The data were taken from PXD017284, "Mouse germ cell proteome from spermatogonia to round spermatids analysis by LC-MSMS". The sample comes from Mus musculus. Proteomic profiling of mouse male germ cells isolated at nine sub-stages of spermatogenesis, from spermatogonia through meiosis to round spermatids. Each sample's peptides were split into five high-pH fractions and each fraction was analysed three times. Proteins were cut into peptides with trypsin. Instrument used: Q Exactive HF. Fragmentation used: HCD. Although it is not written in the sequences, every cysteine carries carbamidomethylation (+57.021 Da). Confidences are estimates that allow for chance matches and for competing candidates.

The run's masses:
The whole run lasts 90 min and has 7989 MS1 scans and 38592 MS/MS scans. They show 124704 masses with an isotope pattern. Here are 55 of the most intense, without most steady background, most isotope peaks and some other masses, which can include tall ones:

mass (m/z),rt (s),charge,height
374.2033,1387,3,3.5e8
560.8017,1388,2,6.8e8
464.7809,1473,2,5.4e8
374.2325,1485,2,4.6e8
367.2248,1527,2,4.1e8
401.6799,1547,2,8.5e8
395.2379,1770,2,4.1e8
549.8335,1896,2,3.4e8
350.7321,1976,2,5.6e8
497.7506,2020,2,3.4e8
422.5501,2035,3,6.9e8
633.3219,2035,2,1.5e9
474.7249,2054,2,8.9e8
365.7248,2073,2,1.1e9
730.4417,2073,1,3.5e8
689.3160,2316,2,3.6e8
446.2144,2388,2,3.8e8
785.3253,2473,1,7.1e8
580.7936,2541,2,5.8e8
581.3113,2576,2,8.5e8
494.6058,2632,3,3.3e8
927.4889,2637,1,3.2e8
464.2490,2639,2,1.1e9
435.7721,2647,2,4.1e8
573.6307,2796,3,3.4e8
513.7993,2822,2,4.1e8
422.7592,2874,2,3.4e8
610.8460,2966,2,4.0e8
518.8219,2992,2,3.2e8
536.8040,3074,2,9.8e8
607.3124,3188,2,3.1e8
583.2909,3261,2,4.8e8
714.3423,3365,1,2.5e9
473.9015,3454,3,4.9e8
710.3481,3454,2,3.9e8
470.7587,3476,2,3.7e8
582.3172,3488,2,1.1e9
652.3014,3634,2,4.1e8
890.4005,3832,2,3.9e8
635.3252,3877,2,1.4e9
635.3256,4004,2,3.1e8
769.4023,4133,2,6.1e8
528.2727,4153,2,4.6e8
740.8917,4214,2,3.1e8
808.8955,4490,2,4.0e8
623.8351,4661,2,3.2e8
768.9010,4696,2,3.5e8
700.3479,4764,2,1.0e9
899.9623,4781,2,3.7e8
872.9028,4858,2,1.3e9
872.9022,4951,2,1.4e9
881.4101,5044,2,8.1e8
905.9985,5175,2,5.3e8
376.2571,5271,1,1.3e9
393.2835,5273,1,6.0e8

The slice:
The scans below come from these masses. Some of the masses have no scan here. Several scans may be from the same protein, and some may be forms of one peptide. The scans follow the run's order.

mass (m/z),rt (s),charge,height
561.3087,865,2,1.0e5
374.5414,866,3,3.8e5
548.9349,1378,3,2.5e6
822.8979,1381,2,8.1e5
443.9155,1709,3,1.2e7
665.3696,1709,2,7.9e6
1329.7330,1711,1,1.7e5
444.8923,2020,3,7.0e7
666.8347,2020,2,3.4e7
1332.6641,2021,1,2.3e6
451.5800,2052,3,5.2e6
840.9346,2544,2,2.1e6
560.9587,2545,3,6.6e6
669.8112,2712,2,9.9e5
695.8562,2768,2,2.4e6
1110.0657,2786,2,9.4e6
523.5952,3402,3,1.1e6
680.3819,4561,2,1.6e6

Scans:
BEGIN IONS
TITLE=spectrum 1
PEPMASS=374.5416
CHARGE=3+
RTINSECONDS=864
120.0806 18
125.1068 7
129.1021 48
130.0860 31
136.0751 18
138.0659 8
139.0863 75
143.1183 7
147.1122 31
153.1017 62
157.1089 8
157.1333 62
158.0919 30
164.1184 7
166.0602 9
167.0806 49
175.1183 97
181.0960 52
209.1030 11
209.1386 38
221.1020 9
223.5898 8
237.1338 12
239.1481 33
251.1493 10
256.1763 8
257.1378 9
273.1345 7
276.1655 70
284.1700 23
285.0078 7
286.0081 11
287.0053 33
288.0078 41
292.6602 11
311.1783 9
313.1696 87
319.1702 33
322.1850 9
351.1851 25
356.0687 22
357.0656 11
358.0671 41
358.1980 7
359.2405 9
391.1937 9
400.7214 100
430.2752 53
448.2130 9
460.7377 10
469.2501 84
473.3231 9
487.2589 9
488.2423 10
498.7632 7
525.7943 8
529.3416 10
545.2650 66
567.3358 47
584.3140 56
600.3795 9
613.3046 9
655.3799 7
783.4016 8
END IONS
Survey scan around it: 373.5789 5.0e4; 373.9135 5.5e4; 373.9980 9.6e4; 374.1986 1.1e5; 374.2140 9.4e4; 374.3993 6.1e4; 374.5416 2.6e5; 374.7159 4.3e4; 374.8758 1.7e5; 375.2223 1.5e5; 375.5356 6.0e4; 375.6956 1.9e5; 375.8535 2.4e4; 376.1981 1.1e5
Possible peptides:
1. ALHVRPESGR | 99%
Protein: Autophagy-related protein 2 homolog B (Atg2b, Q80XK6)
Ions assigned: {"y1-H2O": 157.1089, "a2": 157.1333, "y1-NH3": 158.0919, "y1": 175.1183, "y5²⁺": 273.1345, "y8³⁺": 313.1696, "y3": 319.1702, "b3": 322.1850, "y6²⁺": 351.1851, "y7²⁺": 400.7214, "y4": 448.2130, "y8-NH3²⁺": 460.7377, "y8²⁺": 469.2501, "y9²⁺": 525.7943, "y5": 545.2650, "y7-NH3": 783.4016}

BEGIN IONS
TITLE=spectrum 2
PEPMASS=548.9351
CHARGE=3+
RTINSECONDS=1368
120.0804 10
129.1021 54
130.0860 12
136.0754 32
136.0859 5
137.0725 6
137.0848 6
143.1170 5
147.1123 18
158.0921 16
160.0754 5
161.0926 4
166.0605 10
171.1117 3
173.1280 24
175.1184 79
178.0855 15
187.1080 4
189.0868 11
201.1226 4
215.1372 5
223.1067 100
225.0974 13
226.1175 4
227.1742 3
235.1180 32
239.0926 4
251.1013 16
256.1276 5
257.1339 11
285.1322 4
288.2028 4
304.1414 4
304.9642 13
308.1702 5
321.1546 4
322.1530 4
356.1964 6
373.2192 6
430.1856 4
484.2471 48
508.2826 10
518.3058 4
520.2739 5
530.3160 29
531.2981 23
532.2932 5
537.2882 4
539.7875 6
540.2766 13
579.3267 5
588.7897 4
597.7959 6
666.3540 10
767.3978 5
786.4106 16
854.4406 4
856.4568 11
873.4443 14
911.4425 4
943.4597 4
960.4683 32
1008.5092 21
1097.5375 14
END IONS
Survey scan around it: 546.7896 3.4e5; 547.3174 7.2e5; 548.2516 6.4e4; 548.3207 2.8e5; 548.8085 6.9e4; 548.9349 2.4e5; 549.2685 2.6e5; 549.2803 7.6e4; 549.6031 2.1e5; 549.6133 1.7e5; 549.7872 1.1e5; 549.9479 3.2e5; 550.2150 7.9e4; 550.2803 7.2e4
Possible peptides:
1. SYISPHSSPSQTPTR | 99%
Protein: a variant or close relative of Autophagy-related protein 2 homolog B (Atg2b, Q80XK6)
Ions assigned: {"immonium Y": 136.0754, "y1-NH3": 158.0921, "y1": 175.1184, "a2": 223.1067, "b2": 251.1013, "SPH-H2O internal": 304.1414, "SPH internal": 322.1530, "y3-NH3": 356.1964, "y3": 373.2192, "y11-H2O²⁺": 588.7897, "y11²⁺": 597.7959, "y7": 786.4106, "y8": 873.4443, "y9-NH3": 943.4597, "y9": 960.4683, "y10": 1097.5375}
Looks chimeric with: VAHSDKPGSTSAVSFR (3+, m/z 549.28): b2 171.1117, b3 308.1702, y5 579.3267, y6 666.3540, y8 854.4406, y10 1008.5092

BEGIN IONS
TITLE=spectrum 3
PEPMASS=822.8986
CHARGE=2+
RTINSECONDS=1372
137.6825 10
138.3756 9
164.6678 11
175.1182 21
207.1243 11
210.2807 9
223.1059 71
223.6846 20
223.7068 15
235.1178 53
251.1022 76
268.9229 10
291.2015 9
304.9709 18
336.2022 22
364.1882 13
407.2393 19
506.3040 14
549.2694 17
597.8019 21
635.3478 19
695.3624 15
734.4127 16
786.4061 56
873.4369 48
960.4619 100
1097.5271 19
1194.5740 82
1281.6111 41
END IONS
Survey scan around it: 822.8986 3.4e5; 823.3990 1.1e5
Same neutral mass as scan 2, in a different charge state and at about the same time. The peaks in common include that scan's b2, y1, y7, y8, y9, y10 and y11²⁺.
Possible peptides:
1. SYISPHSSPSQTPTR | 99%
Protein: a variant or close relative of Autophagy-related protein 2 homolog B (Atg2b, Q80XK6)
Ions assigned: {"y1": 175.1182, "PH-CO internal": 207.1243, "a2": 223.1059, "PH internal": 235.1178, "b2": 251.1022, "b3": 364.1882, "y10²⁺": 549.2694, "y11²⁺": 597.8019, "y7": 786.4061, "y8": 873.4369, "y9": 960.4619, "y10": 1097.5271, "y11": 1194.5740, "y12": 1281.6111}

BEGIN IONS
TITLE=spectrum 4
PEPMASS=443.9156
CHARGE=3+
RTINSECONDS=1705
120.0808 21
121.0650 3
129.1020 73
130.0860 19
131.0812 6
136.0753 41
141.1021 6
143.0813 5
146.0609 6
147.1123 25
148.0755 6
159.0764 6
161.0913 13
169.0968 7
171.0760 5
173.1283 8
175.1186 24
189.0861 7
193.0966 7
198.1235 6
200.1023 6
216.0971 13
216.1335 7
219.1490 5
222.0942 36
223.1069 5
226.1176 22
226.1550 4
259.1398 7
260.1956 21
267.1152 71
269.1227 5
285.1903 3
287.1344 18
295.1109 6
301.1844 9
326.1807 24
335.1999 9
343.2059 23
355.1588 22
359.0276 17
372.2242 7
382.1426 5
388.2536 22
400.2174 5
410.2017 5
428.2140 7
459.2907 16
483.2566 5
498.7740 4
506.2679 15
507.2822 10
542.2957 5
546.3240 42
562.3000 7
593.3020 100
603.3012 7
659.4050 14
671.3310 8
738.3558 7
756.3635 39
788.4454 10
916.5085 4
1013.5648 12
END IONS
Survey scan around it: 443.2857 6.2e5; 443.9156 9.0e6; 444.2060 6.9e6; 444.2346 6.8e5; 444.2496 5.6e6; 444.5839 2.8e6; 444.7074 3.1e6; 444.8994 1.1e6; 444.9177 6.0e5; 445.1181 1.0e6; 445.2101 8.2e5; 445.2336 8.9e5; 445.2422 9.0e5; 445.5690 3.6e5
Possible peptides:
1. TSKPQELSAGALK | 99%
Protein: Tyrosine-protein phosphatase non-receptor type 12 (Ptpn12, P35831)
Ions assigned: {"y1-H2O": 129.1020, "y1-NH3": 130.0860, "y1": 147.1123, "a2": 161.0913, "b2-H2O": 171.0760, "b2": 189.0861, "AGA internal": 200.1023, "SAG internal": 216.0971, "y2": 260.1956, "SAGA internal": 287.1344, "PQE internal": 355.1588, "y4": 388.2536, "y5": 459.2907, "KPQE internal": 483.2566, "y10-NH3²⁺": 498.7740, "y10²⁺": 507.2822, "b5": 542.2957, "y6": 546.3240, "y7": 659.4050, "b6": 671.3310, "y8": 788.4454, "y9": 916.5085, "y10": 1013.5648}

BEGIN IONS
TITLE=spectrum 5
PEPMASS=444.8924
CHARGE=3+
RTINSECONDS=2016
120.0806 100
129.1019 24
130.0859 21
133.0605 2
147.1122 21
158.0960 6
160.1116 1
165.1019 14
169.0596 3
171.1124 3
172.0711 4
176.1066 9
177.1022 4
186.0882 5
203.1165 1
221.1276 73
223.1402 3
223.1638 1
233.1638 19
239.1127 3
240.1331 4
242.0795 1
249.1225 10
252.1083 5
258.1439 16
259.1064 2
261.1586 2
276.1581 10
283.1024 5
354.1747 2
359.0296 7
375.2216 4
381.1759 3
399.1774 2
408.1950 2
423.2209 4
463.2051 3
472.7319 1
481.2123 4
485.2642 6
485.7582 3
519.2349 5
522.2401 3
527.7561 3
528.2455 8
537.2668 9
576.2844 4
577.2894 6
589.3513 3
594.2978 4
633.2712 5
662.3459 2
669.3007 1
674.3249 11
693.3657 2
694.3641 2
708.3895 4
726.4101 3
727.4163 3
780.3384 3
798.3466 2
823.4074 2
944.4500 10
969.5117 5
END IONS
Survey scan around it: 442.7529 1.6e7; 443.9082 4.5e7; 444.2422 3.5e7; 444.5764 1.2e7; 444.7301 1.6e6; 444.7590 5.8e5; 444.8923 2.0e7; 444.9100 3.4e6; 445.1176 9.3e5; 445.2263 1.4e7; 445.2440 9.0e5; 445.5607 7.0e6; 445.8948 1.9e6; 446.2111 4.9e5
Possible peptides:
1. IFQGNVHNFEK | 99%
Protein: U5 small nuclear ribonucleoprotein 40 kDa protein (Snrnp40, Q6PE01)
Ions assigned: {"immonium F": 120.0806, "y1-H2O": 129.1019, "y1-NH3": 130.0859, "y1": 147.1122, "GN internal": 172.0711, "QG internal": 186.0882, "a2": 233.1638, "HN internal": 252.1083, "y2-H2O": 258.1439, "b2": 261.1586, "y2": 276.1581, "HNF internal": 399.1774, "GNVH internal": 408.1950, "y3": 423.2209, "y8²⁺": 472.7319, "y9-H2O²⁺": 527.7561, "y9-NH3²⁺": 528.2455, "y4": 537.2668, "y5": 674.3249, "y8": 944.4500}

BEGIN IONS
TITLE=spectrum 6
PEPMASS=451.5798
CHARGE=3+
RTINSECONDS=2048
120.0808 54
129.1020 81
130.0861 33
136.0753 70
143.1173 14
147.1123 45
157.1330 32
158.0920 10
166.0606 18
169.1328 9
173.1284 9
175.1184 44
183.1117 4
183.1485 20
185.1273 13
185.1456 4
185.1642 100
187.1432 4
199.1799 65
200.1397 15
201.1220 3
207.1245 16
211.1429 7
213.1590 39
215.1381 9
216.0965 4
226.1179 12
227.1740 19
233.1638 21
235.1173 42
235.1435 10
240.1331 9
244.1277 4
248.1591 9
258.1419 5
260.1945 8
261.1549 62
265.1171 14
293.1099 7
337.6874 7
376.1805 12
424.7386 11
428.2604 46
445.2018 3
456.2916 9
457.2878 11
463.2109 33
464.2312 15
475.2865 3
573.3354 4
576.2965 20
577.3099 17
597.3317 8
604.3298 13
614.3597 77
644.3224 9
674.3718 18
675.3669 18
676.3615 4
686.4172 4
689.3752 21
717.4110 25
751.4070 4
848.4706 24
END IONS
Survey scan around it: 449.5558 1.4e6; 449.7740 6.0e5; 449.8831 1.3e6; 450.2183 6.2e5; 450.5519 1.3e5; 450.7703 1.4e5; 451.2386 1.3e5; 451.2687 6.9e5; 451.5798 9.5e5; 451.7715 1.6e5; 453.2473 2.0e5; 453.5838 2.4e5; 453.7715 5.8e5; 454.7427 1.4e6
Possible peptides:
1. IVYEPHPQLTR | 99%
Protein: Autophagy-related protein 2 homolog B (Atg2b, Q80XK6)
Ions assigned: {"immonium Y": 136.0753, "y1-NH3": 158.0920, "y1": 175.1184, "a2": 185.1642, "b2": 213.1590, "y7²⁺": 424.7386, "y5-NH3": 597.3317, "y5": 614.3597, "y7": 848.4706}

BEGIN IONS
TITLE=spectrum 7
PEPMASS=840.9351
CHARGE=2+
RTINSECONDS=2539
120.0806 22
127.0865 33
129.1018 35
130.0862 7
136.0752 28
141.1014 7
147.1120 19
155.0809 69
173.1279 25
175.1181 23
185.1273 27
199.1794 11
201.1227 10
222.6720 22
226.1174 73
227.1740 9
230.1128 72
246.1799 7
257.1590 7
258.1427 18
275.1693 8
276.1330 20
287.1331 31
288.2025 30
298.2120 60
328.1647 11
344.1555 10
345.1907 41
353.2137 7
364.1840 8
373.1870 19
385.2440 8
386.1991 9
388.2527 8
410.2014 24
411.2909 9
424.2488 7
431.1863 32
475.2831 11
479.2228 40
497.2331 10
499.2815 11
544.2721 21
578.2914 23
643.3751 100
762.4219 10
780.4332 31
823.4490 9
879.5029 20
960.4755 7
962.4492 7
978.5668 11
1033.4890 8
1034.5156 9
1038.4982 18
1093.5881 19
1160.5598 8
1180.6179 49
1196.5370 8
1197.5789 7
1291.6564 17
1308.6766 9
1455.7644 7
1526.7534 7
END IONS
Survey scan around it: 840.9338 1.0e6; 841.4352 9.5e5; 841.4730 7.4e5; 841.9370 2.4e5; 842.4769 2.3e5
Possible peptides:
1. GPAFQSDVVHPASLQK | 99%
Protein: Autophagy-related protein 2 homolog B (Atg2b, Q80XK6)
Ions assigned: {"immonium F": 120.0806, "a2": 127.0865, "y1-H2O": 129.1018, "y1-NH3": 130.0862, "y1": 147.1120, "b2": 155.0809, "SL-CO internal": 173.1279, "SL internal": 201.1227, "b3": 226.1174, "y2-H2O": 257.1590, "y2-NH3": 258.1427, "y2": 275.1693, "FQ internal": 276.1330, "a4": 345.1907, "b4": 373.1870, "y3": 388.2527, "y4": 475.2831, "y6": 643.3751, "y7-H2O": 762.4219, "y7": 780.4332, "y8": 879.5029, "y9": 978.5668, "b10": 1038.4982, "y10": 1093.5881, "y11": 1180.6179, "y12-NH3": 1291.6564, "y12": 1308.6766, "y13": 1455.7644}

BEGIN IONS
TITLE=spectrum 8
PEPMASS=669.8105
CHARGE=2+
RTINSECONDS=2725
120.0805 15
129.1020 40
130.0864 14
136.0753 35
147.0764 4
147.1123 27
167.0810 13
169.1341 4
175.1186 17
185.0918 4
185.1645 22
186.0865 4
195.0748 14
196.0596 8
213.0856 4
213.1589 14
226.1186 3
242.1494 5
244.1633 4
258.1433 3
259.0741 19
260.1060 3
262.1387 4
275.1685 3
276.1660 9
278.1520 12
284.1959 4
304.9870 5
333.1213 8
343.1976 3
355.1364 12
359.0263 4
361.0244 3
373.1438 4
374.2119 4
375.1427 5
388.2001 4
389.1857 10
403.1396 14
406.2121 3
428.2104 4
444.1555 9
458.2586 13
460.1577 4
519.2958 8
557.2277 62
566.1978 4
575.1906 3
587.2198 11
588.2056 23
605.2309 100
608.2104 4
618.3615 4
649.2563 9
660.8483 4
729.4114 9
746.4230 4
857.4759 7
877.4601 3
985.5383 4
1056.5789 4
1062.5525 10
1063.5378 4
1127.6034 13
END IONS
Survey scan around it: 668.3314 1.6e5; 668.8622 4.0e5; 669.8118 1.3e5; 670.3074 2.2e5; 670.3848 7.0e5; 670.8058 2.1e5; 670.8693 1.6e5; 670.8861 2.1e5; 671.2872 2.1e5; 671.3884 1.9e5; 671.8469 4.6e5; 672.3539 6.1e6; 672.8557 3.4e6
Possible peptides:
1. EM[Oxidation]GQMQVLQMK | 99%
Protein: DNA repair protein RAD50 (Rad50, P70388)
Ions assigned: {"y1-H2O": 129.1020, "y1-NH3": 130.0864, "y1": 147.1123, "b2-CH4SO": 213.0856, "b2-H2O": 259.0741, "y2": 278.1520, "y3-H2O": 388.2001, "y3-NH3": 389.1857, "y3": 406.2121, "b4-H2O": 444.1555, "y4": 519.2958, "b5-H2O": 575.1906, "y5": 618.3615, "y6": 746.4230, "y7": 877.4601, "y9": 1062.5525}
Looks chimeric with: IVAAQQELLAQR (2+, m/z 670.39): y1 175.1186, b2 213.1589, b3 284.1959, y3 374.2119, y8 985.5383, y9 1056.5789

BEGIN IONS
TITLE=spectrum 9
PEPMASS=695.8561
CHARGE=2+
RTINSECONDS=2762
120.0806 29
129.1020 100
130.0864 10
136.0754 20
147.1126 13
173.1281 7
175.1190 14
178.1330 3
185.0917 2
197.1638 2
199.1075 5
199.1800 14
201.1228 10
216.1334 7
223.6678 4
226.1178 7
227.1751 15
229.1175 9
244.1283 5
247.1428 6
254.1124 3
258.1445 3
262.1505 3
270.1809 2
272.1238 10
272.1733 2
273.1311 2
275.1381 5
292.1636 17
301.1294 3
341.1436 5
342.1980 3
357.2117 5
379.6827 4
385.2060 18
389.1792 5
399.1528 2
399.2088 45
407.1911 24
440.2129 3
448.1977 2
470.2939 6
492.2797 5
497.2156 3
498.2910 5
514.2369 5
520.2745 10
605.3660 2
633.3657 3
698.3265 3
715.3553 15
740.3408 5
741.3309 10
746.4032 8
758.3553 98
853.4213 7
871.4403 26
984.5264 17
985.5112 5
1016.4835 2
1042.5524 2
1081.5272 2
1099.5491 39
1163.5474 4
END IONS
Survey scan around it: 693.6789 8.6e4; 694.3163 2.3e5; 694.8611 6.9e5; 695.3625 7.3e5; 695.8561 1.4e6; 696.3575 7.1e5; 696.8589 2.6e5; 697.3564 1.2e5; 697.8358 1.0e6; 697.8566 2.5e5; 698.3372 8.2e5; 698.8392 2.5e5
Possible peptides:
1. YKDILPFDHSR | 99%
Protein: Tyrosine-protein phosphatase non-receptor type 12 (Ptpn12, P35831)
Ions assigned: {"immonium F": 120.0806, "immonium Y": 136.0754, "y1": 175.1190, "IL-CO internal": 199.1800, "DI-CO internal": 201.1228, "KD-CO internal": 216.1334, "IL internal": 227.1751, "DI internal": 229.1175, "KD internal": 244.1283, "y2": 262.1505, "b2-NH3": 275.1381, "b2": 292.1636, "KDI internal": 357.2117, "y6²⁺": 379.6827, "b3-H2O": 389.1792, "y3": 399.2088, "b3": 407.1911, "KDIL internal": 470.2939, "a4": 492.2797, "y4-NH3": 497.2156, "y4": 514.2369, "b4": 520.2745, "a5": 605.3660, "b5": 633.3657, "y6-H2O": 740.3408, "y6-NH3": 741.3309, "y6": 758.3553, "y7-H2O": 853.4213, "y7": 871.4403, "y8": 984.5264, "y9-H2O": 1081.5272, "y9": 1099.5491}

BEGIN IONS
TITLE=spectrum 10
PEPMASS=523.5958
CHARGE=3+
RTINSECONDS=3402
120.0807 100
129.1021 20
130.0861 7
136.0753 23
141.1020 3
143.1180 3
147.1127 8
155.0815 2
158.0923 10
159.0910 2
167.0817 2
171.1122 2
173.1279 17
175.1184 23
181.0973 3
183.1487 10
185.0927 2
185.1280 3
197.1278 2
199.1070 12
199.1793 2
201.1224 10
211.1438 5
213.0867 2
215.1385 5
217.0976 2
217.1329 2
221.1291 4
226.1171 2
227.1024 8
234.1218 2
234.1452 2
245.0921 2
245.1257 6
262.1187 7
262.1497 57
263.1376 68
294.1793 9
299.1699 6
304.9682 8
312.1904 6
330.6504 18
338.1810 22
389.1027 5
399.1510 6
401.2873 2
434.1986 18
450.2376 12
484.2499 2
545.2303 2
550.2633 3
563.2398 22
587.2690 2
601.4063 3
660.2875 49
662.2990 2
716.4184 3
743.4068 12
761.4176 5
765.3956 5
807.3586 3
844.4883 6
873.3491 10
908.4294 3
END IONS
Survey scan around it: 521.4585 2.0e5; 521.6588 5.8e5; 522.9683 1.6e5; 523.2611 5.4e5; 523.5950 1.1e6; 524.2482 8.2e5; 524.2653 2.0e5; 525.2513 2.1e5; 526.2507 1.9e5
Possible peptides:
1. KSSFPLTFPEGDSR via the M+1 peak | 99%
Protein: Bromodomain adjacent to zinc finger domain protein 2A (Baz2a, Q91YE5)
Ions assigned: {"immonium F": 120.0807, "y1-NH3": 158.0923, "y1": 175.1184, "PL-CO internal": 183.1487, "LT-H2O internal": 197.1278, "b2-NH3": 199.1070, "PL internal": 211.1438, "LT internal": 215.1385, "PE internal": 227.1024, "y2-NH3": 245.1257, "y2": 262.1497, "PLT-H2O internal": 294.1793, "PLT internal": 312.1904, "y6²⁺": 330.6504, "PEGD internal": 399.1510, "y4": 434.1986, "b4": 450.2376, "y5-H2O": 545.2303, "y5": 563.2398, "y6": 660.2875, "b7-H2O": 743.4068, "b7": 761.4176, "y7": 807.3586}

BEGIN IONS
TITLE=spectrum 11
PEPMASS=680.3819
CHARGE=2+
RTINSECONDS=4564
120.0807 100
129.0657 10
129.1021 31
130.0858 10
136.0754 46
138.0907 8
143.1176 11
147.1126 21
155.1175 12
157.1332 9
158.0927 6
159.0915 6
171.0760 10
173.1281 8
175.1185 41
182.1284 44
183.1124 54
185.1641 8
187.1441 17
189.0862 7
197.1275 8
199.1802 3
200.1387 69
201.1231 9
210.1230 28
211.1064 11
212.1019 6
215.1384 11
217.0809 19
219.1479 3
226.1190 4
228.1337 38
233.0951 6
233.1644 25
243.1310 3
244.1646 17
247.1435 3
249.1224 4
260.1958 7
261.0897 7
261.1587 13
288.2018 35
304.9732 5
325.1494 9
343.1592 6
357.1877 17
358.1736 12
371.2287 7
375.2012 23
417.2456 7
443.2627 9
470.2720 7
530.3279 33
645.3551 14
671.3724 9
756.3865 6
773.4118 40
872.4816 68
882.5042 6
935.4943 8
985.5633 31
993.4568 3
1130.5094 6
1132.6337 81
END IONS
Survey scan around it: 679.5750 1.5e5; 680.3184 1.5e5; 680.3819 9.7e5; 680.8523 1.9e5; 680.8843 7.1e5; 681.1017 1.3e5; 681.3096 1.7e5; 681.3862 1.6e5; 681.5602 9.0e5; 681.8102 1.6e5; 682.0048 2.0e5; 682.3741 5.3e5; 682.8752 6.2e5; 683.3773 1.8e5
Possible peptides:
1. QVFIVQDLEIR | 99%
Protein: Autophagy-related protein 2 homolog B (Atg2b, Q80XK6)
Ions assigned: {"immonium F": 120.0807, "y1-NH3": 158.0927, "y1": 175.1185, "a2": 200.1387, "b2-H2O": 210.1230, "b2-NH3": 211.1064, "LE-CO internal": 215.1384, "VF-CO internal": 219.1479, "b2": 228.1337, "FI-CO internal": 233.1644, "LE internal": 243.1310, "VF internal": 247.1435, "FI internal": 261.1587, "y2": 288.2018, "VQD internal": 343.1592, "b3-H2O": 357.1877, "b3-NH3": 358.1736, "b3": 375.2012, "y3": 417.2456, "b4-H2O": 470.2720, "y4": 530.3279, "y5": 645.3551, "precursor-H2O²⁺": 671.3724, "y6-NH3": 756.3865, "y6": 773.4118, "y7": 872.4816, "y8": 985.5633, "y9": 1132.6337}

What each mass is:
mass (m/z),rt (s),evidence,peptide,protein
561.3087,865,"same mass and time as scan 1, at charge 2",ALHVRPESGR,Atg2b
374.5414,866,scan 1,ALHVRPESGR,Atg2b
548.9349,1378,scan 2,SYISPHSSPSQTPTR,a variant or close relative of Atg2b
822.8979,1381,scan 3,SYISPHSSPSQTPTR,a variant or close relative of Atg2b
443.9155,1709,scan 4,TSKPQELSAGALK,Ptpn12
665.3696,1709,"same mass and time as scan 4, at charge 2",TSKPQELSAGALK,Ptpn12
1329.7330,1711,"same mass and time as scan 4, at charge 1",TSKPQELSAGALK,Ptpn12
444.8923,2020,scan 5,IFQGNVHNFEK,Snrnp40
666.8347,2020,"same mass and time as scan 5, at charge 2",IFQGNVHNFEK,Snrnp40
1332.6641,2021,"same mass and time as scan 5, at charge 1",IFQGNVHNFEK,Snrnp40
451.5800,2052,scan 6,IVYEPHPQLTR,Atg2b
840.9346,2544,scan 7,GPAFQSDVVHPASLQK,Atg2b
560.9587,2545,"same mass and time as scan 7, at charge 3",GPAFQSDVVHPASLQK,Atg2b
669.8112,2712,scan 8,EM[Oxidation]GQMQVLQMK,Rad50
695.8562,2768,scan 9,YKDILPFDHSR,Ptpn12
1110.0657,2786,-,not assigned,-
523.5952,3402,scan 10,KSSFPLTFPEGDSR via the M+1 peak,Baz2a
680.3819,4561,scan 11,QVFIVQDLEIR,Atg2b

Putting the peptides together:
- Scans 1, 2, 3, 6, 7 and 11: 5 peptides of Autophagy-related protein 2 homolog B (Atg2b, Q80XK6) or of its close relatives.
- Scans 4 and 9: 2 peptides of Tyrosine-protein phosphatase non-receptor type 12 (Ptpn12, P35831). These scans cover residues 64-74 and 474-486 of its 775 residues.